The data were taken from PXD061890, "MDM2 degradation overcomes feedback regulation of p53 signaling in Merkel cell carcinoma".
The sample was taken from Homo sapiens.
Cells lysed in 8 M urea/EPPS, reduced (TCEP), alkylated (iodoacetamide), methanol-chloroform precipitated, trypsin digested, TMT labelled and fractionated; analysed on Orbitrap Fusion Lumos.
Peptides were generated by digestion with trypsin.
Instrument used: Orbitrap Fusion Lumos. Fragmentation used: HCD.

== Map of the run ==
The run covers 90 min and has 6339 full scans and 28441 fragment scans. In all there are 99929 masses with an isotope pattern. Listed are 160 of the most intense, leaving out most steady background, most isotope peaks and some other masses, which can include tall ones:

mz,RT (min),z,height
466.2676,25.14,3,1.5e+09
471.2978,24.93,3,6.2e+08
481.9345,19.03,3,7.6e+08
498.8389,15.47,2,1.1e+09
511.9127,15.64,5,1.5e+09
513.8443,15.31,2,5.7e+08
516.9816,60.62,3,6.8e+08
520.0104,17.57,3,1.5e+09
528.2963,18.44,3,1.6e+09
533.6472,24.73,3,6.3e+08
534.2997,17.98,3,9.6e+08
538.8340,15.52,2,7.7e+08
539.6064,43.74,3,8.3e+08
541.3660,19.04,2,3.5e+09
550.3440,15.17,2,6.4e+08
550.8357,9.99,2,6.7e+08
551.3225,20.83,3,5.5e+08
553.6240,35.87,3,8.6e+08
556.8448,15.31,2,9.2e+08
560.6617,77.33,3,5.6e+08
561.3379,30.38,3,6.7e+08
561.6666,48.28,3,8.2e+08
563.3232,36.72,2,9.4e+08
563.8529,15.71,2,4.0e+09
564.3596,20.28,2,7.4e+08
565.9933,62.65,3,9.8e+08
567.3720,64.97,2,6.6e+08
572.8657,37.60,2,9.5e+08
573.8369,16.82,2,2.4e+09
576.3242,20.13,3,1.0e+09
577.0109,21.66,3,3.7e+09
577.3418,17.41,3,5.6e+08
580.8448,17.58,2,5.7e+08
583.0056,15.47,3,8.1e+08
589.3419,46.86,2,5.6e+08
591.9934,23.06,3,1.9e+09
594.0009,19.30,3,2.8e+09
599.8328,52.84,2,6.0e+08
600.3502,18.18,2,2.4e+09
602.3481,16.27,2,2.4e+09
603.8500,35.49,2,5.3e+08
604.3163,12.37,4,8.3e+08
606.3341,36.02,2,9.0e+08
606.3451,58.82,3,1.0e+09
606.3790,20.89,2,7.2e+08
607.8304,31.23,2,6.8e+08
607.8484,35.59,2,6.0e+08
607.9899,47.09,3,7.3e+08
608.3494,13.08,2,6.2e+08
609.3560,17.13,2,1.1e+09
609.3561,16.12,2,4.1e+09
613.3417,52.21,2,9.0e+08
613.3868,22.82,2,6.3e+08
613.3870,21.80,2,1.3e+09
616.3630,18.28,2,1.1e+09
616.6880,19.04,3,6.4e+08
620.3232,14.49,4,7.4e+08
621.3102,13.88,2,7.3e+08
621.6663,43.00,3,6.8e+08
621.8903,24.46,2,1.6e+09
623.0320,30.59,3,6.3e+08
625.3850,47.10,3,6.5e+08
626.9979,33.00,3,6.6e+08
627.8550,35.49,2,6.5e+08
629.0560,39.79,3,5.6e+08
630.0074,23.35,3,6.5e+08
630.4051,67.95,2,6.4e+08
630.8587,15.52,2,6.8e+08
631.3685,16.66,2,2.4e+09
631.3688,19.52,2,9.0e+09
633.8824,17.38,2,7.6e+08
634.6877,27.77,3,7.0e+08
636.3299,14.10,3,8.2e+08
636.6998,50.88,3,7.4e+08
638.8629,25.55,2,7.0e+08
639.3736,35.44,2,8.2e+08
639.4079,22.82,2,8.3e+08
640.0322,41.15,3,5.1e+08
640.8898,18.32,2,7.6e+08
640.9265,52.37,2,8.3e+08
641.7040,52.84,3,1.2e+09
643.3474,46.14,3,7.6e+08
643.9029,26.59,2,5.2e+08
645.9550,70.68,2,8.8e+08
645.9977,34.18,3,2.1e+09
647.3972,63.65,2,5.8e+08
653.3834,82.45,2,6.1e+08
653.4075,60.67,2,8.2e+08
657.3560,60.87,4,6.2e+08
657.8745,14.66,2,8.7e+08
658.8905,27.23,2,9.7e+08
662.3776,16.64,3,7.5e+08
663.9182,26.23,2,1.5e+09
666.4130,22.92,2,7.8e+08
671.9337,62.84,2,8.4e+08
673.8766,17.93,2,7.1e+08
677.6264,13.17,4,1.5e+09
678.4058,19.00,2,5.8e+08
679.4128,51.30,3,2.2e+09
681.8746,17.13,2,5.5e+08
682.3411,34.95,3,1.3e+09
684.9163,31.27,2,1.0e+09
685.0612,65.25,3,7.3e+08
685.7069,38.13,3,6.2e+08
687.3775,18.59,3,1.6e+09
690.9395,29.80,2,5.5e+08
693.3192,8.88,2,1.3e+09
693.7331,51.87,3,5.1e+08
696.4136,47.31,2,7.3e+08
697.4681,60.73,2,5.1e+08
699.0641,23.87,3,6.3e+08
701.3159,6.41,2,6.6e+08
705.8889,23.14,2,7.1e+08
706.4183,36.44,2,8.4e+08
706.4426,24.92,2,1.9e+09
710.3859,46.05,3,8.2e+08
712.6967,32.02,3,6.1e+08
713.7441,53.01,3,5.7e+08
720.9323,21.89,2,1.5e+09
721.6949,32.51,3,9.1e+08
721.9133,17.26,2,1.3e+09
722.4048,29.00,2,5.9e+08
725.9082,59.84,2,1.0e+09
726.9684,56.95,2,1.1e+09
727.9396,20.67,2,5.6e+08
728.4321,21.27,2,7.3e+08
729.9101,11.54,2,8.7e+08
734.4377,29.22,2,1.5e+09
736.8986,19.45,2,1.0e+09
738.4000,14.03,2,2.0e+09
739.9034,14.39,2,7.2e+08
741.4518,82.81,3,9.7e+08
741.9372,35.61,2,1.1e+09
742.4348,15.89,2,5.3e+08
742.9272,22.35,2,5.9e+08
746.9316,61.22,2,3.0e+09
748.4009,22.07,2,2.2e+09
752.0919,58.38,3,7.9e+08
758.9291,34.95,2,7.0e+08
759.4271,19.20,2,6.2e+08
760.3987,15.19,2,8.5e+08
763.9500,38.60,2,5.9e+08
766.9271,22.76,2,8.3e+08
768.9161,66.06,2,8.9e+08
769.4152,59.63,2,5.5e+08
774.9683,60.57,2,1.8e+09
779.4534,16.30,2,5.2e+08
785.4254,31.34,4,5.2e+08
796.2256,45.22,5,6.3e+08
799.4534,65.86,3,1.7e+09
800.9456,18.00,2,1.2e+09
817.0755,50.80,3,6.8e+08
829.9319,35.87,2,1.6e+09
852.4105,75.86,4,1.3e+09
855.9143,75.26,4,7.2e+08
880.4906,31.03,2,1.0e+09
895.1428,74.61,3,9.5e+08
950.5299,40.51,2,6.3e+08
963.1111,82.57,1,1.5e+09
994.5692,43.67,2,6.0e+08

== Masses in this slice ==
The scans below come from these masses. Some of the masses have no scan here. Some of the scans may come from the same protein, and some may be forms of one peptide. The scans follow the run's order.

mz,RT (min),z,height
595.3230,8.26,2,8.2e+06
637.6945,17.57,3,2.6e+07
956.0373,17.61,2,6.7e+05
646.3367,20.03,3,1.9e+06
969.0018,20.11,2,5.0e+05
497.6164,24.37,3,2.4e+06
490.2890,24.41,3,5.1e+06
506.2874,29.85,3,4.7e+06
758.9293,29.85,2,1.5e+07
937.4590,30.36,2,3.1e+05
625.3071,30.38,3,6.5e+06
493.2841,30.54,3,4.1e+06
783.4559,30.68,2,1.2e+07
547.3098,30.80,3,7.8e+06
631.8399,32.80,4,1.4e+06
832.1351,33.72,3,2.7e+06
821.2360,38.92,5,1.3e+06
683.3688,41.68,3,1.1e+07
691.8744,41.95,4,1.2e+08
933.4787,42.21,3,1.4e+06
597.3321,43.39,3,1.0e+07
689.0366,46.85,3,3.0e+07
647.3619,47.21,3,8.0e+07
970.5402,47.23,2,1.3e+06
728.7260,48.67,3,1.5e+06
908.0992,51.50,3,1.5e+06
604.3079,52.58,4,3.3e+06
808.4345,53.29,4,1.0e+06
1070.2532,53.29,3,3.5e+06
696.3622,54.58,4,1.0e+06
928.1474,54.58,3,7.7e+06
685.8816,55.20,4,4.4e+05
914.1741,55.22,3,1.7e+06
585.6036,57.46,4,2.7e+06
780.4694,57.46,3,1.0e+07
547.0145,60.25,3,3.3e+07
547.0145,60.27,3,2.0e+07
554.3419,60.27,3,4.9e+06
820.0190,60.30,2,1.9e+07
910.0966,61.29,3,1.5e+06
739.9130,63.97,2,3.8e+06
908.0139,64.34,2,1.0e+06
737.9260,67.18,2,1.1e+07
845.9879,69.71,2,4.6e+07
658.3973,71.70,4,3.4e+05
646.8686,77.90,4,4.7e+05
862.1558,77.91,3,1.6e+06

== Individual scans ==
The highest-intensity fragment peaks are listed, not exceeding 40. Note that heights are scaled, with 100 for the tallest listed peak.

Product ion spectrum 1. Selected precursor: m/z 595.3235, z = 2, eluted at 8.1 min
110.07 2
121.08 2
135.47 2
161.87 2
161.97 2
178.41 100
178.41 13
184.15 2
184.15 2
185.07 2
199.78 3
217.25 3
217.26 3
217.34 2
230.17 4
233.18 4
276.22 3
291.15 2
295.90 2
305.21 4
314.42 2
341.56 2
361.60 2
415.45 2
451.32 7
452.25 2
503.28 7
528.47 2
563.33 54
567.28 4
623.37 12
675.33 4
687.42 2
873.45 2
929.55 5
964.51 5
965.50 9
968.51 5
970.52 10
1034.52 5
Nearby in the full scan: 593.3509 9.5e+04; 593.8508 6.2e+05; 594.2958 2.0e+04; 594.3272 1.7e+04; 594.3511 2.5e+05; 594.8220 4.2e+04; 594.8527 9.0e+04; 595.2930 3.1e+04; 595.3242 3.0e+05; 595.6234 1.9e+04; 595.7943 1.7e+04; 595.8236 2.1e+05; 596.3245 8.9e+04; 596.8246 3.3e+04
Rank 1: no peptide assigned

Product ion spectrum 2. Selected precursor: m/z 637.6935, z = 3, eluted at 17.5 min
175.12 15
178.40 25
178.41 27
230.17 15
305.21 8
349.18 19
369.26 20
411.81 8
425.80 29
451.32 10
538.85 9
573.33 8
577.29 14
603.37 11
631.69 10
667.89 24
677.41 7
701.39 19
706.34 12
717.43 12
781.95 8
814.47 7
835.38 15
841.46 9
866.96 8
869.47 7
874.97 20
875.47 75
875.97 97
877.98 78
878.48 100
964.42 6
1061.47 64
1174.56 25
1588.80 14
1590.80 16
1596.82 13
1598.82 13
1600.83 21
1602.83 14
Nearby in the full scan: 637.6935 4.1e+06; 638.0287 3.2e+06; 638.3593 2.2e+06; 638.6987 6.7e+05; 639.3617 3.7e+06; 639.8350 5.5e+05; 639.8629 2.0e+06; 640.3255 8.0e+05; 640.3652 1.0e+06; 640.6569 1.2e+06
Rank 1: [+304.2071]-K[+304.2071]LPEEEVESSR
Probability correct: 0.99
Protein: Pericentriolar material 1 protein (PCM1, Q15154)
Explained peaks: 175.12 (y1), 305.21 (tag ion), 349.18 (y3), 369.26 (b1++), 425.80 (b2++), 538.85 (b4++), 577.29 (y5), 603.37 (b5++), 631.69 (p-H2O+++), 667.89 (b6++), 706.34 (y6), 717.43 (b7++), 781.95 (b8++), 835.38 (y7), 964.42 (y8), 1061.47 (y9), 1174.56 (y10)

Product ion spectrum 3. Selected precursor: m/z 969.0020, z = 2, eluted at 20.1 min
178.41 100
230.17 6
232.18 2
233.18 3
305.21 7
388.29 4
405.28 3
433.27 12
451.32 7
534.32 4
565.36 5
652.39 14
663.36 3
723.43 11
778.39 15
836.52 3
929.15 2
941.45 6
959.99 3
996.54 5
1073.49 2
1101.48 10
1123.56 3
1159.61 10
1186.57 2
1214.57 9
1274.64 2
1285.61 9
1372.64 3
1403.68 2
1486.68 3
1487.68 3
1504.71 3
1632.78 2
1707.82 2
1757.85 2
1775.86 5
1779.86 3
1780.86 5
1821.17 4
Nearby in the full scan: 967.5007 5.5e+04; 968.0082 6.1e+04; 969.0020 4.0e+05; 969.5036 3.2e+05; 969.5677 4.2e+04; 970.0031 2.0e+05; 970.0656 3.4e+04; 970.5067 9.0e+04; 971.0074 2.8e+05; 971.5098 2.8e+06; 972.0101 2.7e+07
Rank 1: [+304.2071]-QTEDYC[+57.0215]LASNK[+304.2071]
Probability correct: 0.99
Protein: Kunitz-type protease inhibitor 1 (SPINT1, O43278)
Explained peaks: 305.21 (tag ion), 405.28 (a1), 433.27 (b1), 451.32 (y1), 534.32 (b2), 565.36 (y2), 652.39 (y3), 663.36 (b3), 723.43 (y4), 778.39 (b4), 836.52 (y5), 941.45 (b5), 959.99 (p-H2O++), 996.54 (y6), 1073.49 (a6), 1101.48 (b6), 1159.61 (y7), 1186.57 (a7), 1214.57 (b7), 1274.64 (y8), 1285.61 (b8), 1372.64 (b9), 1403.68 (y9), 1486.68 (b10), 1487.68 (b10 isotope)

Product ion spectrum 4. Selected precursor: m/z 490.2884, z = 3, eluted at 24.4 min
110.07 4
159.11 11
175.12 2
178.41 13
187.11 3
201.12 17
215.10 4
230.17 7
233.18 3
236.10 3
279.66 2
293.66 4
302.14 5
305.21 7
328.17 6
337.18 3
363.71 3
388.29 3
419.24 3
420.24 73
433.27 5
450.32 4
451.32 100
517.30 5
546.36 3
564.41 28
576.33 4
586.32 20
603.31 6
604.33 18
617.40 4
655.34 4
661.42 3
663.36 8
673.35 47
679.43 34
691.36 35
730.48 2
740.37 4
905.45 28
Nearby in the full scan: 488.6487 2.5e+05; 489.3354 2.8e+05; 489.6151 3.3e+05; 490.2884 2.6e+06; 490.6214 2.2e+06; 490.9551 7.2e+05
Rank 1: [+304.2071]-DPSSVDIK[+304.2071]
Probability correct: 0.99
Protein: Tyrosine-protein phosphatase non-receptor type 1 (PTPN1, P18031)
Explained peaks: 159.11 (int. SV-CO), 187.11 (int. SV), 215.10 (int. VD), 302.14 (int. SVD), 305.21 (tag ion), 420.24 (b1), 433.27 (y5++), 451.32 (y1), 517.30 (b2), 564.41 (y2), 576.33 (a3), 586.32 (b3-H2O), 604.33 (b3), 661.42 (y3-H2O), 663.36 (a4), 673.35 (b4-H2O), 679.43 (y3), 691.36 (b4), 905.45 (b6)

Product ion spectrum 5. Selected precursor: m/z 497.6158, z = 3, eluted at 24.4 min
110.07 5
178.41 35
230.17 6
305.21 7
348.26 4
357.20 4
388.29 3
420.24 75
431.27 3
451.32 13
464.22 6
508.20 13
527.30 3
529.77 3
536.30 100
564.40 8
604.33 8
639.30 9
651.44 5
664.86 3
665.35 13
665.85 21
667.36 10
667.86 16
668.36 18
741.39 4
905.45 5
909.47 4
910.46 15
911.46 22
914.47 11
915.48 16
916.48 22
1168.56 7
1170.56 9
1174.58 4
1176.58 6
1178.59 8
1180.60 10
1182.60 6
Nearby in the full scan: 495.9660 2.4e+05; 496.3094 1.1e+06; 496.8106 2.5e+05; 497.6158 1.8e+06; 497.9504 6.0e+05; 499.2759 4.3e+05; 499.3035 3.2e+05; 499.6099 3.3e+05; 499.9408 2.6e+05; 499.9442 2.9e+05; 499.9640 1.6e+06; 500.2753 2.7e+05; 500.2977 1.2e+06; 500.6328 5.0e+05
Compared with scan 4, the neutral mass is about 21.98 Da heavier. Recurring here: scan 4's b1, b3, y1 and y2.
Rank 1: [+304.2071]-DPSSVDIK[+304.2071] + a sodium ion in place of a proton (+21.982 Da) (site open)
Probability correct: 0.90
Protein: Tyrosine-protein phosphatase non-receptor type 1 (PTPN1, P18031)
Explained peaks: 305.21 (tag ion), 420.24 (b1), 451.32 (y1), 508.20 (int. PSSVD[+21.9819]), 527.30 (y7-H2O++), 536.30 (y7++), 564.40 (y2), 604.33 (b3)

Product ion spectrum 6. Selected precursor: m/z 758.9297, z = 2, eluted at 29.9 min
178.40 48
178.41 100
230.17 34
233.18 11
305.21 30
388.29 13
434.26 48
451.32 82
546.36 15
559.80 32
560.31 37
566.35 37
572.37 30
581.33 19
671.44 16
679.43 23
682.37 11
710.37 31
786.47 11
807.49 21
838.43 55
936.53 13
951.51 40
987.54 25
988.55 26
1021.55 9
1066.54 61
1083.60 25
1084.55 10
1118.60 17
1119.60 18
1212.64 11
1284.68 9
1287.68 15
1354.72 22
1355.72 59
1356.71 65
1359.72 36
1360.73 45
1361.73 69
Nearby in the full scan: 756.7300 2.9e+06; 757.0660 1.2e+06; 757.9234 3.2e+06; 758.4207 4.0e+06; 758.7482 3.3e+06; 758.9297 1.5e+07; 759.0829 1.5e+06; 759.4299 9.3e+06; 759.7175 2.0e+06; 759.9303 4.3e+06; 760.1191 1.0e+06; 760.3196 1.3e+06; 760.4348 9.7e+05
Rank 1: [+304.2071]-EFEQIDK[+304.2071]
Probability correct: 0.99
Protein: Tyrosine-protein phosphatase non-receptor type 1 (PTPN1, P18031)
Explained peaks: 305.21 (tag ion), 434.26 (b1), 451.32 (y1), 566.35 (y2), 581.33 (b2), 679.43 (y3), 682.37 (a3), 710.37 (b3), 807.49 (y4), 838.43 (b4), 936.53 (y5), 951.51 (b5), 1066.54 (b6), 1083.60 (y6)
Likely interfering peptide: [+304.2071]-PGLVDSNPAPPESQEK[+304.2071] (3+), giving 572.37 (b3), 671.44 (b4), 786.47 (b5), 987.54 (b7), 1021.55 (y6), 1118.60 (y7)

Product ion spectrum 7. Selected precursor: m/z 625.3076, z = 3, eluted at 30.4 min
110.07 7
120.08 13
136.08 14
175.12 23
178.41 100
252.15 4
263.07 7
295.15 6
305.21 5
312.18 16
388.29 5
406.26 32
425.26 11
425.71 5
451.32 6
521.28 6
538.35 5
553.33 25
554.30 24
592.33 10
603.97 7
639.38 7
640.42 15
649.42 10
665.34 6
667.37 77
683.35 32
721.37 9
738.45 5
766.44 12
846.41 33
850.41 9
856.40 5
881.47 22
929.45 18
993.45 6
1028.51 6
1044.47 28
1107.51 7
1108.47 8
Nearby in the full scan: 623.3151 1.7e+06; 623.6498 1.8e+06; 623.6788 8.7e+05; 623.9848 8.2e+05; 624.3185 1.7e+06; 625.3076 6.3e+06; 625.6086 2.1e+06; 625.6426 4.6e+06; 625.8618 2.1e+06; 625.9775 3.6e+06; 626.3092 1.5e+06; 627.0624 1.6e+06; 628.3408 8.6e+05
Rank 1: [+304.2071]-TFNVDM[+15.9949]YEEIHR
Probability correct: 0.99
Protein: COP9 signalosome complex subunit 1 (GPS1, Q13098)
Explained peaks: 110.07 (imm H), 120.08 (imm F), 136.08 (imm Y), 175.12 (y1), 263.07 (int. DM[+15.9949]), 295.15 (y2-NH3), 305.21 (tag ion), 312.18 (y2), 406.26 (b1), 425.26 (y3), 553.33 (b2), 554.30 (y4), 603.97 (p-CH4SO+++), 639.38 (a3), 665.34 (y5-H2O), 667.37 (b3), 683.35 (y5), 738.45 (a4), 766.44 (b4), 846.41 (y6), 881.47 (b5), 929.45 (y7-CH4SO), 993.45 (y7), 1028.51 (b6), 1044.47 (y8-CH4SO), 1108.47 (y8)

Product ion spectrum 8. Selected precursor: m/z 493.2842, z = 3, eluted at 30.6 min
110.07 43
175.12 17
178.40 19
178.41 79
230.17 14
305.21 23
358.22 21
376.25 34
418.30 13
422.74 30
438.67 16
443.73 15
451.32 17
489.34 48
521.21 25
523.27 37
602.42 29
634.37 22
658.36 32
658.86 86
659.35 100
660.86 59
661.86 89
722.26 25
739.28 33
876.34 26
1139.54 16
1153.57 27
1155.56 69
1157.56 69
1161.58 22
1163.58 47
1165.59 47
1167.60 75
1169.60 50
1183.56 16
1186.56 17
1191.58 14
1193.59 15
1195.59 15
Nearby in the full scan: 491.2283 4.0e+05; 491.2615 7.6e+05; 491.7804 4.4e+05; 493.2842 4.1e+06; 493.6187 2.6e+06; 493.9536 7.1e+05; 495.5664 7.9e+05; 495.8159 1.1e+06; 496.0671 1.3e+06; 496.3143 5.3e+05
Rank 1: [+304.2071]-LSEEELK[+304.2071] and a sodium ion in place of a proton (+21.982 Da), position not fixed by the fragments
Probability correct: 0.20
Also possible: [+304.2071]-ISEEEIK[+304.2071], carrying a sodium ion in place of a proton (+21.982 Da) at an undetermined site (prob. 0.20); none of these (prob. 0.60)
Protein: Tropomodulin-2 (TMOD2, Q9NZR1) (or a close relative), if the peptide is right
Explained peaks, assuming the first: 305.21 (tag ion), 358.22 (y3++), 418.30 (b1), 422.74 (y4++), 451.32 (y1), 634.37 (b3)

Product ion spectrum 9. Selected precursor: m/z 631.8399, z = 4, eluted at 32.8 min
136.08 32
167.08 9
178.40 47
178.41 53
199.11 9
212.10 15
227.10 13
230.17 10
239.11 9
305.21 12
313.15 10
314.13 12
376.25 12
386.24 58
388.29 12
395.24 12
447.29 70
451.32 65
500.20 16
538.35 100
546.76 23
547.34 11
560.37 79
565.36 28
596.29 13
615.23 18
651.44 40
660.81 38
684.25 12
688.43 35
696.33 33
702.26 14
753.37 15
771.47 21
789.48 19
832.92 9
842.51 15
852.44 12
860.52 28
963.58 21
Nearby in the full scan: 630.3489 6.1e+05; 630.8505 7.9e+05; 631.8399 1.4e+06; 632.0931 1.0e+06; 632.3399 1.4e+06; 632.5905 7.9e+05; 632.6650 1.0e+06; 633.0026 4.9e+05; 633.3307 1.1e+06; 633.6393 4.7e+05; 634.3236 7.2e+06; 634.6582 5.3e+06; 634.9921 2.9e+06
Rank 1: [+304.2071]-AALQTAPESADDSPSQLSK[+304.2071]
Probability correct: 0.99
Protein: Forkhead box protein O3 (FOXO3, O43524)
Explained peaks: 199.11 (int. PE-CO), 227.10 (int. PE), 305.21 (tag ion), 313.15 (int. PSQ), 314.13 (int. PES), 376.25 (b1), 447.29 (b2), 451.32 (y1), 500.20 (int. PESAD), 538.35 (y2), 560.37 (b3), 615.23 (int. PESADD), 651.44 (y3), 688.43 (b4), 771.47 (b5-H2O), 789.48 (b5), 832.92 (y13++), 842.51 (b6-H2O), 860.52 (b6), 963.58 (y6)

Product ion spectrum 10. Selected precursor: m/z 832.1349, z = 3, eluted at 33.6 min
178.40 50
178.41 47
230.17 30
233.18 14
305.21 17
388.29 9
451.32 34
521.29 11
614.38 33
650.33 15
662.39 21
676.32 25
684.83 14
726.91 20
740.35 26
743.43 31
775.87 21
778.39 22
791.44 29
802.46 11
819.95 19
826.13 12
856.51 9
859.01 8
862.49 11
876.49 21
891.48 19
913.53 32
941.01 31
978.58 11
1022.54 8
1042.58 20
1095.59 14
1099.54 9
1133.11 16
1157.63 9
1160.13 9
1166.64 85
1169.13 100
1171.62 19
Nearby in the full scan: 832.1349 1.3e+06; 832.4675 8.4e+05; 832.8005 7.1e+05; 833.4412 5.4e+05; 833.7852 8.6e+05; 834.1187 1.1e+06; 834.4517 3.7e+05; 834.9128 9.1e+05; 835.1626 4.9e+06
Rank 1: [+304.2071]-SEEQLK[+304.2071]EEGIEYK[+304.2071]
Probability correct: 0.99
Protein: Dihydrolipoyl dehydrogenase, mitochondrial (DLD, P09622)
Explained peaks: 305.21 (tag ion), 451.32 (y1), 521.29 (b2), 614.38 (y2), 650.33 (b3), 662.39 (b6++), 726.91 (b7++), 743.43 (y3), 778.39 (b4), 791.44 (b8++), 802.46 (y8++), 819.95 (b9++), 826.13 (p-H2O+++), 856.51 (y4), 859.01 (y9++), 876.49 (b10++), 891.48 (b5), 913.53 (y5), 941.01 (b11++), 1022.54 (b12++), 1042.58 (y6), 1171.62 (y7)

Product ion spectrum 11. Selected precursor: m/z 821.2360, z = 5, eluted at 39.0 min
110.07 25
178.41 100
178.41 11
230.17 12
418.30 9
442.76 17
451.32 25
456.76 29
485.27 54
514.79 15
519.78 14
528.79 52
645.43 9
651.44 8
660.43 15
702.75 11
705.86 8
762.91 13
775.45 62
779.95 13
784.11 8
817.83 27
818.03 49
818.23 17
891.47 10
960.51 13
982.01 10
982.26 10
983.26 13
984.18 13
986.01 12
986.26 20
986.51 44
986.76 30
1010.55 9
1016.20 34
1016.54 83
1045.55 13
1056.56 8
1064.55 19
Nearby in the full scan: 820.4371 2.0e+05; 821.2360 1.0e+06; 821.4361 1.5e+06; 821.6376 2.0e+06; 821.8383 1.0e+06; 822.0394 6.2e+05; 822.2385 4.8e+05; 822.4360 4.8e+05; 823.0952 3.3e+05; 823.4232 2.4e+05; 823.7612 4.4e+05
Rank 1: [+304.2071]-ILEDHGSPAGEIDDEDK[+304.2071]DK[+304.2071]DETETVK[+304.2071]
Probability correct: 0.90
Protein: Pericentriolar material 1 protein (PCM1, Q15154)
Explained peaks: 110.07 (imm H), 418.30 (b1), 451.32 (y1), 456.76 (b5++), 485.27 (b6++), 519.78 (b7-H2O++), 528.79 (b7++), 651.44 (y3), 660.43 (b3), 705.86 (b11++), 775.45 (b4), 817.83 (p-NH3^5), 818.03 (p-NH3^5 isotope), 818.23 (p-NH3^5 2nd isotope), 1016.20 (y19+++), 1016.54 (y19+++ isotope), 1056.56 (b7)

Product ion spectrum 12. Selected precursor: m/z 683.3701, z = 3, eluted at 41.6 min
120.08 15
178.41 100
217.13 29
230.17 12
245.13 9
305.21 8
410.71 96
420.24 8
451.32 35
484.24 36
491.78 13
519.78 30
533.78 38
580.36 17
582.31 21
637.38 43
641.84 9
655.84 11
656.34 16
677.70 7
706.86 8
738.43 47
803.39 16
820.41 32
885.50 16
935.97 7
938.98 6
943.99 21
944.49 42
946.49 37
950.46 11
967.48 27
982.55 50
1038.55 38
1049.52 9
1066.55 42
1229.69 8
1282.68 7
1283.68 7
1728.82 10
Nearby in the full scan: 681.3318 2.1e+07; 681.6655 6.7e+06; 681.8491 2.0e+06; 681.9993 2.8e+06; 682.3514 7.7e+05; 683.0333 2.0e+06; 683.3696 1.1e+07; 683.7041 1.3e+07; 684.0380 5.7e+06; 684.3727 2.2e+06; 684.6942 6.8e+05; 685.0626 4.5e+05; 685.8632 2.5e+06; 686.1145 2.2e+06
Rank 1: [+304.2071]-DREDFVPFTGEK[+304.2071]
Probability correct: 0.99
Protein: Tropomodulin-2 (TMOD2, Q9NZR1)
Explained peaks: 120.08 (imm F), 217.13 (int. PF-CO), 245.13 (int. PF), 305.21 (tag ion), 410.71 (b4++), 420.24 (b1), 451.32 (y1), 484.24 (b5++), 491.78 (y6++), 533.78 (b6++), 580.36 (y2), 582.31 (b7++), 637.38 (y3), 655.84 (b8++), 656.34 (b8++ isotope), 677.70 (p-NH3+++), 738.43 (y4), 803.39 (b4-NH3), 820.41 (b4), 885.50 (y5), 950.46 (b5-NH3), 967.48 (b5), 982.55 (y6), 1038.55 (a6), 1049.52 (b6-NH3), 1066.55 (b6)

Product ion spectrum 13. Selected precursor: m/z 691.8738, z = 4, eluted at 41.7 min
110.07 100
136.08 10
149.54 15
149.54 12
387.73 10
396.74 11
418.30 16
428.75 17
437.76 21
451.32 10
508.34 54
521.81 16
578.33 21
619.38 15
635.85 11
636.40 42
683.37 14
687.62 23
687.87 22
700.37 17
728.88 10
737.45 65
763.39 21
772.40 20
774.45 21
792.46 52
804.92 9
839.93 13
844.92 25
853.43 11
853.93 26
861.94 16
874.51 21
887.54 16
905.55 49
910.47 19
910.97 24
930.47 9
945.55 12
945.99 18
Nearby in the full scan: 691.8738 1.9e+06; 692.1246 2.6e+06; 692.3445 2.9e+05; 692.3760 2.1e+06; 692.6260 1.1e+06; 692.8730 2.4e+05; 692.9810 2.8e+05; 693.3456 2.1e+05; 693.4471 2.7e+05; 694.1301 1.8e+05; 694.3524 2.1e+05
Rank 1: [+304.2071]-LC[+57.0215]LTLHNNEGSYLAHTQGK[+304.2071]
Probability correct: 0.99
Protein: Splicing factor 3A subunit 2 (SF3A2, Q15428)
Explained peaks: 110.07 (imm H), 136.08 (imm Y), 418.30 (b1), 428.75 (y5-H2O++), 437.76 (y5++), 451.32 (y1), 508.34 (y2), 521.81 (b6++), 578.33 (b2), 619.38 (y3-NH3), 635.85 (b8++), 636.40 (y3), 683.37 (y10++), 687.62 (p-NH3++++), 687.87 (p-NH3++++ isotope), 700.37 (b9++), 728.88 (b10++), 737.45 (y4), 763.39 (b11-H2O++), 772.40 (b11++), 774.45 (b4-H2O), 792.46 (b4), 804.92 (y12++), 844.92 (b12-H2O++), 853.43 (y13-NH3++), 853.93 (b12++), 861.94 (y13++), 874.51 (y5), 887.54 (b5-H2O), 905.55 (b5), 910.47 (b13++), 910.97 (b13++ isotope), 930.47 (y14++), 945.55 (y6), 945.99 (b14++)

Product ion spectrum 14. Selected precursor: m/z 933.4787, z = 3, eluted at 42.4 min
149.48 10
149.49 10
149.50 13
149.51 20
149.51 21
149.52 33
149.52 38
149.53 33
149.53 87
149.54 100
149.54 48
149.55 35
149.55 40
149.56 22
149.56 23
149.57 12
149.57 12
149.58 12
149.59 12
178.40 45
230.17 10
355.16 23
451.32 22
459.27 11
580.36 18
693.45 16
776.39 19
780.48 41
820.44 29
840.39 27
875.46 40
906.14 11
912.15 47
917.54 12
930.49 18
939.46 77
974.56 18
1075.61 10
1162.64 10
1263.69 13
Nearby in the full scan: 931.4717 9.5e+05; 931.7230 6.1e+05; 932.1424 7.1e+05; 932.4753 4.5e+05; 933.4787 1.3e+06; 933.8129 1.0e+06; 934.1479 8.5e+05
Rank 1: [+304.2071]-C[+57.0215]M[+15.9949]VEVPQELETSTGHSLEK[+304.2071]
Probability correct: 0.99
Protein: Leucine-rich repeat flightless-interacting protein 1 (LRRFIP1, Q32MZ4)
Explained peaks: 355.16 (int. PQE), 451.32 (y1), 459.27 (y5++), 580.36 (y2), 693.45 (y3), 776.39 (b4-CH4SO), 780.48 (y4), 840.39 (b4), 875.46 (b5-CH4SO), 912.15 (p-CH4SO+++), 917.54 (y5), 930.49 (y14++), 939.46 (b5), 974.56 (y6), 1075.61 (y7), 1162.64 (y8), 1263.69 (y9)

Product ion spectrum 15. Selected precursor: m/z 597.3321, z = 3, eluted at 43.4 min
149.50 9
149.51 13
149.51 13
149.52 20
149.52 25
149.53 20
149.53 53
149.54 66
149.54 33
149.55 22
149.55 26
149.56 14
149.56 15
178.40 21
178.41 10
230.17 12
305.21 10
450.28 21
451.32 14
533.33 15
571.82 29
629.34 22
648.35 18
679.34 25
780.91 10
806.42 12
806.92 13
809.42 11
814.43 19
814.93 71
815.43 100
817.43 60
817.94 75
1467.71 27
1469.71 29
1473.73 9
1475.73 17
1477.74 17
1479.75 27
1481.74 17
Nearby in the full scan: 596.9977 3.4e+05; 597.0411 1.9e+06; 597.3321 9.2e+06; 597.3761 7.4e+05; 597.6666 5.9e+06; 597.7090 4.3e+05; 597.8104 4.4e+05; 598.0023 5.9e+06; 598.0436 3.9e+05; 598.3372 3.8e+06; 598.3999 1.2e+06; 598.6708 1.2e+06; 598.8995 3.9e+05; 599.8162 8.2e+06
Rank 1: unassigned

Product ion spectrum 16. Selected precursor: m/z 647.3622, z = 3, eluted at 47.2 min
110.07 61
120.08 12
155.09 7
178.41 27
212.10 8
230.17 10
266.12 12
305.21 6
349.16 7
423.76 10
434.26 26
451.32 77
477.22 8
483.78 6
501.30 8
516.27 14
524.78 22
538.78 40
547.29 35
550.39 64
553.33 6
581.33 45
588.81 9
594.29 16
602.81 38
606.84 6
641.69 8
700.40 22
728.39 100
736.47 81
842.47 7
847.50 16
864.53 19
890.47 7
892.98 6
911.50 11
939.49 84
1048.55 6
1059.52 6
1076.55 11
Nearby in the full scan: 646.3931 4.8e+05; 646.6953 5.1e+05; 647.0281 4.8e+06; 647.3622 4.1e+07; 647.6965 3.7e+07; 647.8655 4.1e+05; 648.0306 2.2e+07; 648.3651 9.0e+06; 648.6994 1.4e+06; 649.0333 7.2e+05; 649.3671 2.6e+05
Rank 1: [+304.2071]-EFFPNHQWVK[+304.2071]
Probability correct: 0.99
Protein: Tyrosine-protein phosphatase non-receptor type 1 (PTPN1, P18031)
Explained peaks: 110.07 (imm H), 120.08 (imm F), 212.10 (int. PN), 266.12 (int. HQ), 305.21 (tag ion), 349.16 (int. PNH), 434.26 (b1), 451.32 (y1), 477.22 (int. PNHQ), 501.30 (y5++), 538.78 (b6++), 550.39 (y2), 553.33 (a2), 581.33 (b2), 594.29 (b7-NH3++), 602.81 (b7++), 606.84 (y7++), 641.69 (p-NH3+++), 700.40 (a3), 728.39 (b3), 736.47 (y3), 847.50 (y4-NH3), 864.53 (y4), 911.50 (a5), 939.49 (b5), 1048.55 (a6), 1059.52 (b6-NH3), 1076.55 (b6)

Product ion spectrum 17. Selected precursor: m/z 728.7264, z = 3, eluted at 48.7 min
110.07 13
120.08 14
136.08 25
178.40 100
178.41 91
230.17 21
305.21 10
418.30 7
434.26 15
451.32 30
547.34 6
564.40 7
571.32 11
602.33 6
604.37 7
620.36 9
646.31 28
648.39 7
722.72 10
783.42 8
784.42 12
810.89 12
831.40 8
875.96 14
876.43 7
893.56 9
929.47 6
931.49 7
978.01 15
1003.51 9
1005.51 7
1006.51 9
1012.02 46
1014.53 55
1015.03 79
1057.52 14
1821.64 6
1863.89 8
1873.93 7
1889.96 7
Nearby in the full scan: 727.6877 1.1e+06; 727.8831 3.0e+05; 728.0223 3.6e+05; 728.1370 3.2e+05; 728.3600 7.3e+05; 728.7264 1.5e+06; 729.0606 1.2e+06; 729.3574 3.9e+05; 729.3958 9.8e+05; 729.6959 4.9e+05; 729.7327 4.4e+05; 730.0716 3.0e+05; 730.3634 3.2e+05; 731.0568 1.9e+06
Rank 1: [+304.2071]-ELTYQNTDLSEIK[+304.2071] with a sodium ion in place of a proton (+21.982 Da); the site is not settled
Probability correct: 0.75
Also possible: none of these (prob. 0.25)
Protein: Leucine-rich repeat flightless-interacting protein 1 (LRRFIP1, Q32MZ4), if the peptide is right
Explained peaks: 136.08 (imm Y), 305.21 (tag ion), 434.26 (b1), 451.32 (y1), 547.34 (b2), 564.40 (y2), 648.39 (b3), 722.72 (p-H2O+++), 875.96 (y12++), 893.56 (y5)

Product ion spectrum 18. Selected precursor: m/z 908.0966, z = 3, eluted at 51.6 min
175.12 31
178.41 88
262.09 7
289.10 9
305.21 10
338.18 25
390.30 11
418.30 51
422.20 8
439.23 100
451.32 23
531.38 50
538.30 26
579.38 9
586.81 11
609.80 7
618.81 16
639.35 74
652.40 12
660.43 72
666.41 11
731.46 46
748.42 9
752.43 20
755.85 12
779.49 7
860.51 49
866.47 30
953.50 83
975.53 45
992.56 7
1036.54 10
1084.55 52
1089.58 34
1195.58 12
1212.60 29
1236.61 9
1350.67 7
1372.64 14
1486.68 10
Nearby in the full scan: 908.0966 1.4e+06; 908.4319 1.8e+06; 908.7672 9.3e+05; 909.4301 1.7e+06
Rank 1: [+304.2071]-LIEAEDNM[+15.9949]NC[+57.0215]QMSNITVTYR
Probability correct: 0.99
Protein: Small nuclear ribonucleoprotein Sm D3 (SNRPD3, P62318)
Explained peaks: 175.12 (y1), 262.09 (int. NM[+15.9949]), 289.10 (int. C[+57.0215]Q), 305.21 (tag ion), 338.18 (y2), 390.30 (a1), 418.30 (b1), 422.20 (y3-NH3), 439.23 (y3), 531.38 (b2), 538.30 (y4), 639.35 (y5), 660.43 (b3), 731.46 (b4), 752.43 (y6), 860.51 (b5), 866.47 (y7), 953.50 (y8), 975.53 (b6), 1084.55 (y9), 1089.58 (b7), 1195.58 (y10-NH3), 1212.60 (y10), 1236.61 (b8), 1372.64 (y11), 1486.68 (y12)

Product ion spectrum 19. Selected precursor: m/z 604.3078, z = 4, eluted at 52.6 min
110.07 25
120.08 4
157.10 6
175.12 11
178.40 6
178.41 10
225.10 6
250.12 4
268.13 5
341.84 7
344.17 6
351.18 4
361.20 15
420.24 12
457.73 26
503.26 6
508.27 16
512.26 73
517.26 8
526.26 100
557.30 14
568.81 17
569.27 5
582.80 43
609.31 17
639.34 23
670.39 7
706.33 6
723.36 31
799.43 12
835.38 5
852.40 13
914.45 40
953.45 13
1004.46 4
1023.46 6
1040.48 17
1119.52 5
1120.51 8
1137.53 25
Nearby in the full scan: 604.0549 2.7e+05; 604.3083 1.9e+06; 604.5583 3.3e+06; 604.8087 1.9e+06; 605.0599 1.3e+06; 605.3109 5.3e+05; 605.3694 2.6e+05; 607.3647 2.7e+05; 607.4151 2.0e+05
Rank 1: [+304.2071]-DHIEDHLLPSTENTFWR
Probability correct: 0.99
Protein: C2 domain-containing protein 3 (C2CD3, Q4AC94)
Explained peaks: 110.07 (imm H), 120.08 (imm F), 175.12 (y1), 344.17 (y2-NH3), 351.18 (b6+++), 361.20 (y2), 420.24 (b1), 457.73 (b5++), 508.27 (y3), 517.26 (b6-H2O++), 526.26 (b6++), 557.30 (b2), 569.27 (y9++), 582.80 (b7++), 609.31 (y4), 639.34 (b8++), 670.39 (b3), 706.33 (y5-NH3), 723.36 (y5), 799.43 (b4), 835.38 (y6-NH3), 852.40 (y6), 914.45 (b5), 953.45 (y7), 1023.46 (y8-NH3), 1040.48 (y8), 1119.52 (y9-H2O), 1120.51 (y9-NH3), 1137.53 (y9)

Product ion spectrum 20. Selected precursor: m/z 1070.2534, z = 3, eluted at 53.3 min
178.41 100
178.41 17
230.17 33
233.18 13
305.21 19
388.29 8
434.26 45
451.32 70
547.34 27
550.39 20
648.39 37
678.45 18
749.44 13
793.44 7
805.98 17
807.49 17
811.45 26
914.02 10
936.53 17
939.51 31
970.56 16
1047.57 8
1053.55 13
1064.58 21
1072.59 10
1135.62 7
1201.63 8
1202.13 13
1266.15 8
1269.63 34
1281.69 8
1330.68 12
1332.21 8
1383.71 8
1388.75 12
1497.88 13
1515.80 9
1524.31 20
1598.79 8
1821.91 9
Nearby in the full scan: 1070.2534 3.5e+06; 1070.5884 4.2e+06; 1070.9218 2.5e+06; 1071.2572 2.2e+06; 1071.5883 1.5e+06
Rank 1: [+304.2071]-ELTYQNTDLSEIK[+304.2071]EEEQVK[+304.2071]
Probability correct: 0.99
Protein: Leucine-rich repeat flightless-interacting protein 1 (LRRFIP1, Q32MZ4)
Explained peaks: 305.21 (tag ion), 434.26 (b1), 451.32 (y1), 547.34 (b2), 550.39 (y2), 648.39 (b3), 678.45 (y3), 749.44 (y7++), 793.44 (b4-H2O), 805.98 (y8++), 807.49 (y4), 811.45 (b4), 914.02 (y10++), 936.53 (y5), 939.51 (b5), 970.56 (y11++), 1047.57 (y6-H2O), 1053.55 (b6), 1064.58 (p-NH3+++), 1072.59 (b13++), 1135.62 (y14++), 1201.63 (b15++), 1202.13 (b15++ isotope), 1266.15 (b16++), 1269.63 (b8), 1497.88 (y7), 1598.79 (b11)

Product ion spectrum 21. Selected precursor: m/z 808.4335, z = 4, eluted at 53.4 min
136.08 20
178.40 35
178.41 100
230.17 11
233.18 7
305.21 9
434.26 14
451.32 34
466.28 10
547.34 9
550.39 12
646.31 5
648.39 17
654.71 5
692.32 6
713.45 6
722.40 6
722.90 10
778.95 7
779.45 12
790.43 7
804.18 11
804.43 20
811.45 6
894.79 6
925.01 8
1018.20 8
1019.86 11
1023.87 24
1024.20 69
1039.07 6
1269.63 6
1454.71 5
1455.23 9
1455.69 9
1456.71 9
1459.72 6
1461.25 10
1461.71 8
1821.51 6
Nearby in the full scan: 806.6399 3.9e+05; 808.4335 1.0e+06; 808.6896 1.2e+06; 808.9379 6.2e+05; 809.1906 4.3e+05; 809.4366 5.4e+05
Compared with scan 20, the neutral mass is about 21.97 Da heavier. The peaks in common include that scan's b1, b2, b3, b4, b8, y1 and y2. Shifted by that mass, divided by the ion's charge: that scan's y10++ to 925.01.
Rank 1: [+304.2071]-ELTYQNTDLSEIK[+304.2071]EEEQVK[+304.2071] plus a sodium ion in place of a proton (+21.982 Da), site not determined
Probability correct: 0.90
Protein: Leucine-rich repeat flightless-interacting protein 1 (LRRFIP1, Q32MZ4)
Explained peaks: 136.08 (imm Y), 305.21 (tag ion), 434.26 (b1), 451.32 (y1), 547.34 (b2), 550.39 (y2), 648.39 (b3), 654.71 (y11+++), 804.18 (p-NH3++++), 804.43 (p-NH3++++ isotope), 811.45 (b4), 925.01 (y10++), 1039.07 (y12++), 1269.63 (b8)

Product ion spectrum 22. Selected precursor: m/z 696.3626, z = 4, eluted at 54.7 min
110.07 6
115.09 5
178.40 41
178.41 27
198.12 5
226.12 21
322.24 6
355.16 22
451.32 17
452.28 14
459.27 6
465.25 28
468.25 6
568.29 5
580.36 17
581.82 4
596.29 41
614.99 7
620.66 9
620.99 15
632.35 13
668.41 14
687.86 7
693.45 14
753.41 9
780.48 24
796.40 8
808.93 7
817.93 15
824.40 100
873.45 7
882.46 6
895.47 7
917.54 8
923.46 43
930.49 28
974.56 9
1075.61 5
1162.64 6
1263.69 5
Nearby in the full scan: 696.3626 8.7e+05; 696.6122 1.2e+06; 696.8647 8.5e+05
Against scan 14, this peptide measures about 15.99 Da lighter. Shared peaks include that scan's y4, y5, y5++, y6, y7, y8, y9 and y14++. Moved by the same mass: scan 14's b4 to 824.40, b5 to 923.46.
Rank 1: [+304.2071]-C[+57.0215]MVEVPQELETSTGHSLEK[+304.2071]
Probability correct: 0.99
Protein: Leucine-rich repeat flightless-interacting protein 1 (LRRFIP1, Q32MZ4)
Explained peaks: 110.07 (imm H), 198.12 (int. PQ-CO), 226.12 (int. PQ), 355.16 (int. PQE), 451.32 (y1), 459.27 (y5++), 465.25 (b1), 468.25 (int. PQEL), 568.29 (a2), 580.36 (y2), 581.82 (y8++), 596.29 (b2), 620.66 (y14+++), 620.99 (y14+++ isotope), 632.35 (y9++), 687.86 (y10-H2O++), 693.45 (y3), 753.41 (y11++), 780.48 (y4), 796.40 (a4), 808.93 (y12-H2O++), 817.93 (y12++), 824.40 (b4), 873.45 (y13-NH3++), 895.47 (a5), 917.54 (y5), 923.46 (b5), 930.49 (y14++), 974.56 (y6), 1075.61 (y7), 1162.64 (y8), 1263.69 (y9)

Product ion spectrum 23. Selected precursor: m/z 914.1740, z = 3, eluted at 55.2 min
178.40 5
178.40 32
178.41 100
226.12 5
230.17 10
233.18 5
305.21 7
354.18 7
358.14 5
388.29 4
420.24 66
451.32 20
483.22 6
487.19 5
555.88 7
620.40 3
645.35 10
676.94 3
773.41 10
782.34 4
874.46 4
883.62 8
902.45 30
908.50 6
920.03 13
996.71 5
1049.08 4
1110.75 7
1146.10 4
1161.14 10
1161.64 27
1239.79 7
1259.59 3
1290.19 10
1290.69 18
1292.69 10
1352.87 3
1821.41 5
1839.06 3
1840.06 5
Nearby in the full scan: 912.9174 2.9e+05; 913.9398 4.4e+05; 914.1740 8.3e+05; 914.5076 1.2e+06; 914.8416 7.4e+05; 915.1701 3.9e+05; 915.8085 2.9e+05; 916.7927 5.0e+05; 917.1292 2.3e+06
Rank 1: [+304.2071]-DPQQEPMEEIENLK[+304.2071]K[+304.2071]
Probability correct: 0.99
Protein: Pericentriolar material 1 protein (PCM1, Q15154)
Explained peaks: 226.12 (int. PQ), 305.21 (tag ion), 354.18 (int. PQQ), 358.14 (int. EPM), 420.24 (b1), 451.32 (y1), 483.22 (int. PQQE), 487.19 (int. EPME), 555.88 (y4++), 620.40 (y5++), 645.35 (b3), 676.94 (y6++), 773.41 (b4), 874.46 (a5), 883.62 (y2), 902.45 (b5), 908.50 (p-NH3+++), 920.03 (y10++), 996.71 (y3), 1110.75 (y4), 1161.14 (y14++), 1239.79 (y5), 1259.59 (b8), 1352.87 (y6), 1839.06 (y10), 1840.06 (y10 isotope)

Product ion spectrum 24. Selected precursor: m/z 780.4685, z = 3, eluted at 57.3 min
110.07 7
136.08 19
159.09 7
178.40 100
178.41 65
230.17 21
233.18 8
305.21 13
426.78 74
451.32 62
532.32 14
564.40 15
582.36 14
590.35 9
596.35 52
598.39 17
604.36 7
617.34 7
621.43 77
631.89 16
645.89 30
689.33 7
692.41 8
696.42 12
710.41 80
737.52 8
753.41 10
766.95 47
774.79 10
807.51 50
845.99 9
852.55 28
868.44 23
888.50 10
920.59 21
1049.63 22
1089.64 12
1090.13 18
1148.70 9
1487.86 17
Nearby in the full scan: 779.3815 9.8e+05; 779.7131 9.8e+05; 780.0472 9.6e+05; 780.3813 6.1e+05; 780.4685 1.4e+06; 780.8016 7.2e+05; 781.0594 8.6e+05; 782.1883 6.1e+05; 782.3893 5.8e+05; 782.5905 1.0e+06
Rank 1: [+304.2071]-K[+304.2071]DPNQVELWGLK[+304.2071]
Probability correct: 0.99
Protein: Kunitz-type protease inhibitor 1 (SPINT1, O43278)
Explained peaks: 159.09 (imm W), 305.21 (tag ion), 426.78 (b2++), 451.32 (y1), 532.32 (b4++), 564.40 (y2), 596.35 (b5++), 621.43 (y3), 645.89 (b6++), 710.41 (b7++), 737.52 (b1), 766.95 (b8++), 774.79 (p-NH3+++), 807.51 (y4), 852.55 (b2), 888.50 (b10++), 920.59 (y5), 1049.63 (y6), 1148.70 (y7), 1487.86 (y10)

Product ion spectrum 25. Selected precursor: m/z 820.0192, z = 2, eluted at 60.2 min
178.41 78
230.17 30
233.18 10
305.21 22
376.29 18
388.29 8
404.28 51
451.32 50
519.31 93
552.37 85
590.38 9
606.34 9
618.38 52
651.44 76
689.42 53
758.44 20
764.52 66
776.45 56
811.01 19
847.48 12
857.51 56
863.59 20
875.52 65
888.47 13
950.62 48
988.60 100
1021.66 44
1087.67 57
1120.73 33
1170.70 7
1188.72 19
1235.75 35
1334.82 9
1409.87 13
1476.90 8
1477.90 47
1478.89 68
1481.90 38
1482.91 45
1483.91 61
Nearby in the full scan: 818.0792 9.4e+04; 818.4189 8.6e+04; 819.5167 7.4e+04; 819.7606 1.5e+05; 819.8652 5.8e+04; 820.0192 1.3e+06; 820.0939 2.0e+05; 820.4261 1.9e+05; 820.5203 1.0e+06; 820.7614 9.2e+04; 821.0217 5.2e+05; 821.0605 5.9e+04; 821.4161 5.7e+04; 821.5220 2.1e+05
Rank 1: [+304.2071]-VDVASVIVTK[+304.2071]
Probability correct: 0.99
Protein: Signal recognition particle subunit SRP54 (SRP54, P61011)
Explained peaks: 305.21 (tag ion), 376.29 (a1), 404.28 (b1), 451.32 (y1), 519.31 (b2), 552.37 (y2), 590.38 (a3), 618.38 (b3), 651.44 (y3), 689.42 (b4), 758.44 (b5-H2O), 764.52 (y4), 776.45 (b5), 811.01 (p-H2O++), 857.51 (b6-H2O), 863.59 (y5), 875.52 (b6), 950.62 (y6), 988.60 (b7), 1021.66 (y7), 1087.67 (b8), 1120.73 (y8), 1170.70 (b9-H2O), 1188.72 (b9), 1235.75 (y9)

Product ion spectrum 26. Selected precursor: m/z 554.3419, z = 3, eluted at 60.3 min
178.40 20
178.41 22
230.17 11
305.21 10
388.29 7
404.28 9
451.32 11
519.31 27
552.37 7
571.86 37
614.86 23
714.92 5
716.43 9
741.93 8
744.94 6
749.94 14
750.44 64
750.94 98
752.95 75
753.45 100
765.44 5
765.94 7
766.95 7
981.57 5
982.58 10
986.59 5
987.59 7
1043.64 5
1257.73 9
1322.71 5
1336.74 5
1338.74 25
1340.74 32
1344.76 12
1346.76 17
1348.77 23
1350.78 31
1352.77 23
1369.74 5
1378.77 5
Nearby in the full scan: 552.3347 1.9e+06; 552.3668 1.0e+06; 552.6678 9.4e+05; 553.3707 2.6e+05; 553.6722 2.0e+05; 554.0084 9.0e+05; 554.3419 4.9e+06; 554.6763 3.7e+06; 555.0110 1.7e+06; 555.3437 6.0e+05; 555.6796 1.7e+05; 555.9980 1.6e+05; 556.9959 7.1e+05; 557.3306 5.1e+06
Rank 1: unidentified

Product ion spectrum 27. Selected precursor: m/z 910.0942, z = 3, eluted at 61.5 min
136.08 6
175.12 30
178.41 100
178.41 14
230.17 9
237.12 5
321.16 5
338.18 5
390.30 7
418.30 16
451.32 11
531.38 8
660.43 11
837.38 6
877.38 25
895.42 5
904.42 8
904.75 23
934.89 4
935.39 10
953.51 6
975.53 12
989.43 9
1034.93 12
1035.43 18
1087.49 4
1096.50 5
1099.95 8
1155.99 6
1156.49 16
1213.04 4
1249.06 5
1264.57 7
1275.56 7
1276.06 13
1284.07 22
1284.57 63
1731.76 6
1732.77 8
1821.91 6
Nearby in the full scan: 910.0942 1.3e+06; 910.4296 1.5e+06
Rank 1: [+304.2071]-LIEAEDNMNC[+57.0215]QMSNITVTYR + a sodium ion in place of a proton (+21.982 Da) (site open)
Probability correct: 0.40
Also possible: none of these (prob. 0.60)
Protein: Small nuclear ribonucleoprotein Sm D3 (SNRPD3, P62318), if the peptide is right
Explained peaks: 136.08 (imm Y), 175.12 (y1), 321.16 (y2-NH3), 338.18 (y2), 390.30 (a1), 418.30 (b1), 531.38 (b2), 660.43 (b3), 904.42 (p-NH3+++), 904.75 (p-NH3+++ isotope), 934.89 (y15++), 953.51 (y8), 1034.93 (y17++), 1035.43 (y17++ isotope), 1155.99 (y19++), 1156.49 (y19++ isotope), 1731.76 (y14), 1732.77 (y14 isotope)

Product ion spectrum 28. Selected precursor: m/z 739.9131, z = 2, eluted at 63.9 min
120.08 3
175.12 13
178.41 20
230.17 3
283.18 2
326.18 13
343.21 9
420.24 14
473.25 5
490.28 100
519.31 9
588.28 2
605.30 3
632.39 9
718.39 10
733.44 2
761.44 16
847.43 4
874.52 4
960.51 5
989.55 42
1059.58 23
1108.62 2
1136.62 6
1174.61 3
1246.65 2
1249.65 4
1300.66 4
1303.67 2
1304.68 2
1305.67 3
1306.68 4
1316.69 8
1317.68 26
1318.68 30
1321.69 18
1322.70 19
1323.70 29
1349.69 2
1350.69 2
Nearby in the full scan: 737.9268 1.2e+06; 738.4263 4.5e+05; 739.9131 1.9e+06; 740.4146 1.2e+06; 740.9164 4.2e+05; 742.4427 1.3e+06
Rank 1: [+304.2071]-DVLEIDFPAR
Probability correct: 0.99
Protein: E3 ubiquitin-protein ligase FANCL (FANCL, Q9NW38)
Explained peaks: 120.08 (imm F), 175.12 (y1), 326.18 (y3-NH3), 343.21 (y3), 420.24 (b1), 473.25 (y4-NH3), 490.28 (y4), 519.31 (b2), 588.28 (y5-NH3), 605.30 (y5), 632.39 (b3), 718.39 (y6), 733.44 (a4), 761.44 (b4), 847.43 (y7), 874.52 (b5), 960.51 (y8), 989.55 (b6), 1059.58 (y9), 1108.62 (a7), 1136.62 (b7)

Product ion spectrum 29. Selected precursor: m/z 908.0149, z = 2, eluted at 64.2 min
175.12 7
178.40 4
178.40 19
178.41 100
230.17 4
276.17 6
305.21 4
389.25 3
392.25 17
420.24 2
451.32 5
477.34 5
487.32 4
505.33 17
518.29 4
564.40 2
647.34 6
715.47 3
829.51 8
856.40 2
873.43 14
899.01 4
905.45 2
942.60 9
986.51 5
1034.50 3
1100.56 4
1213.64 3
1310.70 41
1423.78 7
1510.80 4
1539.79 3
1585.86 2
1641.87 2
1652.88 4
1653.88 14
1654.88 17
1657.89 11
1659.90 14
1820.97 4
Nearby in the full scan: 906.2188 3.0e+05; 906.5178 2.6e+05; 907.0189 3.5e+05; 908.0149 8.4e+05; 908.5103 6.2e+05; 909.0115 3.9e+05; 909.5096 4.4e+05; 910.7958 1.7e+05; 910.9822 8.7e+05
Rank 1: [+304.2071]-SLPLNLPEEETLR
Probability correct: 0.99
Protein: C2 domain-containing protein 3 (C2CD3, Q4AC94)
Explained peaks: 175.12 (y1), 305.21 (tag ion), 389.25 (y3), 392.25 (b1), 477.34 (a2), 487.32 (b2-H2O), 505.33 (b2), 518.29 (y4), 647.34 (y5), 715.47 (b4), 829.51 (b5), 856.40 (y7-NH3), 873.43 (y7), 899.01 (p-H2O++), 942.60 (b6), 986.51 (y8), 1100.56 (y9), 1213.64 (y10), 1310.70 (y11), 1423.78 (y12), 1510.80 (b11-NH3)

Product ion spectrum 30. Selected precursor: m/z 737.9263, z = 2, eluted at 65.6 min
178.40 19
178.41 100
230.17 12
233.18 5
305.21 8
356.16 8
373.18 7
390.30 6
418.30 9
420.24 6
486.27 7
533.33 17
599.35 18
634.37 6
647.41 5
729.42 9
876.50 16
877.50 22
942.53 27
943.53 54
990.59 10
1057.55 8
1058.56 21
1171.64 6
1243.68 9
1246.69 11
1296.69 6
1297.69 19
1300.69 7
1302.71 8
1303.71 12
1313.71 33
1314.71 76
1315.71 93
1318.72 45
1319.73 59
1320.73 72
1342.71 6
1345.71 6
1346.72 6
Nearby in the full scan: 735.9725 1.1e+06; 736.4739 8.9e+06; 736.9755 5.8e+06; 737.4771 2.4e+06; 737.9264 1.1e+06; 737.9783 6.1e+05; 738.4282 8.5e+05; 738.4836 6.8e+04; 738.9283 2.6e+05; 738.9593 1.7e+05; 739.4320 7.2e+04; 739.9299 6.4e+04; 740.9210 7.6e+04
Rank 1: unidentified

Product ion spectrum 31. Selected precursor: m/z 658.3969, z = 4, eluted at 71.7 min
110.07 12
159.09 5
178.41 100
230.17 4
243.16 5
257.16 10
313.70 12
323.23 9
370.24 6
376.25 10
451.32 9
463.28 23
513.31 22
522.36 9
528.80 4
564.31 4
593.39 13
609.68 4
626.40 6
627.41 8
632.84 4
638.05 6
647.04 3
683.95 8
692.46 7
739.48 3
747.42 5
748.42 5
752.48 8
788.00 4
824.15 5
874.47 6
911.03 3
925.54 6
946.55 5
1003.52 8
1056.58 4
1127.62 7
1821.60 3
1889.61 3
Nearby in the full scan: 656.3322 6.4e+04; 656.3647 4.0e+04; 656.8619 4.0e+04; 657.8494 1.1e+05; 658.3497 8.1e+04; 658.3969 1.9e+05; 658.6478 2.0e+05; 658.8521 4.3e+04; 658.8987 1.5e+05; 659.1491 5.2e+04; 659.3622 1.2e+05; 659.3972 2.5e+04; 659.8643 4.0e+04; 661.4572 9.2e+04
Rank 1: no confident match

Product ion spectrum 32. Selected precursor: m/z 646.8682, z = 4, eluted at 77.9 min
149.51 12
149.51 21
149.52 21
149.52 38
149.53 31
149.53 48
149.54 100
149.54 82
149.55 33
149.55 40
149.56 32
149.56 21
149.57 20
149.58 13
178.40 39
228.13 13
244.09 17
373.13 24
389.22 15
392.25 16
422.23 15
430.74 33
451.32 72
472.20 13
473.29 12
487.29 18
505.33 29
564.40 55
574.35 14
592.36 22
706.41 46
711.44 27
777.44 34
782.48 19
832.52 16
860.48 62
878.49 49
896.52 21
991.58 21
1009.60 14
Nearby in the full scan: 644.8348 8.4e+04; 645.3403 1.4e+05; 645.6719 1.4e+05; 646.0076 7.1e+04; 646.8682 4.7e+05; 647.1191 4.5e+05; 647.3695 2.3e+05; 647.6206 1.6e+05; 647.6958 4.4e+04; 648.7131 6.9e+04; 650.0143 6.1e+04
Rank 1: [+304.2071]-SLSNATIINEEVLNAM[+15.9949]LK[+304.2071]
Probability correct: 0.99
Protein: Signal recognition particle subunit SRP54 (SRP54, P61011)
Explained peaks: 228.13 (int. IN), 244.09 (int. NE), 373.13 (int. NEE), 392.25 (b1), 451.32 (y1), 472.20 (int. NEEV), 505.33 (b2), 564.40 (y2), 574.35 (b3-H2O), 592.36 (b3), 706.41 (b4), 711.44 (y3), 777.44 (b5), 782.48 (y4), 832.52 (y5-CH4SO), 860.48 (b6-H2O), 878.49 (b6), 896.52 (y5), 991.58 (b7), 1009.60 (y6)

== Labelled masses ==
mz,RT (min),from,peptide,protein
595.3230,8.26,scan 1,no label,-
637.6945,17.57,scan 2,[+304.2071]-K[+304.2071]LPEEEVESSR,PCM1
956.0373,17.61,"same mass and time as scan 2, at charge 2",[+304.2071]-K[+304.2071]LPEEEVESSR,PCM1
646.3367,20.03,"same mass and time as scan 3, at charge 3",[+304.2071]-QTEDYC[+57.0215]LASNK[+304.2071],SPINT1
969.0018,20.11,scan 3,[+304.2071]-QTEDYC[+57.0215]LASNK[+304.2071],SPINT1
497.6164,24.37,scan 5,[+304.2071]-DPSSVDIK[+304.2071] + a sodium ion in place of a proton (+21.982 Da) (site open),PTPN1
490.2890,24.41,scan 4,[+304.2071]-DPSSVDIK[+304.2071],PTPN1
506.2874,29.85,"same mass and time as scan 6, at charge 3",[+304.2071]-EFEQIDK[+304.2071],PTPN1
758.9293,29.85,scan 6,[+304.2071]-EFEQIDK[+304.2071],PTPN1
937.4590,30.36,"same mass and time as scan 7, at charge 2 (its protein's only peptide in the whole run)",[+304.2071]-TFNVDM[+15.9949]YEEIHR,GPS1 (rests on one peptide)
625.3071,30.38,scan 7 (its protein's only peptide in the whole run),[+304.2071]-TFNVDM[+15.9949]YEEIHR,GPS1 (rests on one peptide)
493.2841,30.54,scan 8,[+304.2071]-LSEEELK[+304.2071] + a sodium ion in place of a proton (+21.982 Da) (site open) (only a guess),"TMOD2 (or a close relative), if the peptide is right"
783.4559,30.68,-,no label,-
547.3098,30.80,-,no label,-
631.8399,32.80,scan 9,[+304.2071]-AALQTAPESADDSPSQLSK[+304.2071],FOXO3
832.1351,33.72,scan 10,[+304.2071]-SEEQLK[+304.2071]EEGIEYK[+304.2071],DLD
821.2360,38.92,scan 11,[+304.2071]-ILEDHGSPAGEIDDEDK[+304.2071]DK[+304.2071]DETETVK[+304.2071],PCM1
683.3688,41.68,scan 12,[+304.2071]-DREDFVPFTGEK[+304.2071],TMOD2
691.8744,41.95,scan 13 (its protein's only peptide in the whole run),[+304.2071]-LC[+57.0215]LTLHNNEGSYLAHTQGK[+304.2071],SF3A2 (rests on one peptide)
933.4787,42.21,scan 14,[+304.2071]-C[+57.0215]M[+15.9949]VEVPQELETSTGHSLEK[+304.2071],LRRFIP1
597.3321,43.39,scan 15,no label,-
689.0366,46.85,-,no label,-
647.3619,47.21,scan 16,[+304.2071]-EFFPNHQWVK[+304.2071],PTPN1
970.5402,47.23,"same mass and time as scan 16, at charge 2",[+304.2071]-EFFPNHQWVK[+304.2071],PTPN1
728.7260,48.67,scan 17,[+304.2071]-ELTYQNTDLSEIK[+304.2071] with a sodium ion in place of a proton (+21.982 Da); the site is not settled (uncertain),"LRRFIP1, if the peptide is right"
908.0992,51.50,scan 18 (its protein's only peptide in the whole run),[+304.2071]-LIEAEDNM[+15.9949]NC[+57.0215]QMSNITVTYR,SNRPD3 (rests on one peptide)
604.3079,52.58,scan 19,[+304.2071]-DHIEDHLLPSTENTFWR,C2CD3
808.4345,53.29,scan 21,[+304.2071]-ELTYQNTDLSEIK[+304.2071]EEEQVK[+304.2071] with a sodium ion in place of a proton (+21.982 Da); the site is not settled,LRRFIP1
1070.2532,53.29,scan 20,[+304.2071]-ELTYQNTDLSEIK[+304.2071]EEEQVK[+304.2071],LRRFIP1
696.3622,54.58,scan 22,[+304.2071]-C[+57.0215]MVEVPQELETSTGHSLEK[+304.2071],LRRFIP1
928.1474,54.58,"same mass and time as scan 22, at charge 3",[+304.2071]-C[+57.0215]MVEVPQELETSTGHSLEK[+304.2071],LRRFIP1
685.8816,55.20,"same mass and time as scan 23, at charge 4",[+304.2071]-DPQQEPMEEIENLK[+304.2071]K[+304.2071],PCM1
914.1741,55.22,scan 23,[+304.2071]-DPQQEPMEEIENLK[+304.2071]K[+304.2071],PCM1
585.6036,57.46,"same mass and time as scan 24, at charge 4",[+304.2071]-K[+304.2071]DPNQVELWGLK[+304.2071],SPINT1
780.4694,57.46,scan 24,[+304.2071]-K[+304.2071]DPNQVELWGLK[+304.2071],SPINT1
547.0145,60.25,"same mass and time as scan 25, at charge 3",[+304.2071]-VDVASVIVTK[+304.2071],SRP54
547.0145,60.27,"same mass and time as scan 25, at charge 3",[+304.2071]-VDVASVIVTK[+304.2071],SRP54
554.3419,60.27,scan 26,no label,-
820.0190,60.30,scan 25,[+304.2071]-VDVASVIVTK[+304.2071],SRP54
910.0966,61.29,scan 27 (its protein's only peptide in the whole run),"[+304.2071]-LIEAEDNMNC[+57.0215]QMSNITVTYR, carrying a sodium ion in place of a proton (+21.982 Da) at an undetermined site (only a guess)","SNRPD3, if the peptide is right (rests on one peptide)"
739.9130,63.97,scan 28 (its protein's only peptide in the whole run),[+304.2071]-DVLEIDFPAR,FANCL (rests on one peptide)
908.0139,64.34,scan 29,[+304.2071]-SLPLNLPEEETLR,C2CD3
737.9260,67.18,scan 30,no label,-
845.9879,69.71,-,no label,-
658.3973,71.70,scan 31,no label,-
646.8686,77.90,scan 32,[+304.2071]-SLSNATIINEEVLNAM[+15.9949]LK[+304.2071],SRP54
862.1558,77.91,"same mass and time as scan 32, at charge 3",[+304.2071]-SLSNATIINEEVLNAM[+15.9949]LK[+304.2071],SRP54

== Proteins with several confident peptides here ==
- Scans 2, 11 and 23: 3 peptides of Pericentriolar material 1 protein (PCM1, Q15154). These scans cover residues 264-278, 1198-1208 and 1724-1749 of its 2024 residues.
- Scans 3 and 24: 2 peptides of Kunitz-type protease inhibitor 1 (SPINT1, O43278). These scans cover residues 203-214 and 245-255 of its 529 residues.
- Scans 4, 5, 6 and 16: 3 peptides of Tyrosine-protein phosphatase non-receptor type 1 (PTPN1, P18031). These scans cover residues 6-12, 240-247 and 326-335 of its 435 residues.
- Scans 14, 20, 21 and 22: 2 peptides of Leucine-rich repeat flightless-interacting protein 1 (LRRFIP1, Q32MZ4). These scans cover residues 456-474 and 594-612 of its 808 residues. Scan 17 may belong here too.
- Scans 19 and 29: 2 peptides of C2 domain-containing protein 3 (C2CD3, Q4AC94). These scans cover residues 374-390 and 2328-2340 of its 2353 residues.
- Scans 25 and 32: 2 peptides of Signal recognition particle subunit SRP54 (SRP54, P61011). These scans cover residues 16-33 and 240-249 of its 504 residues.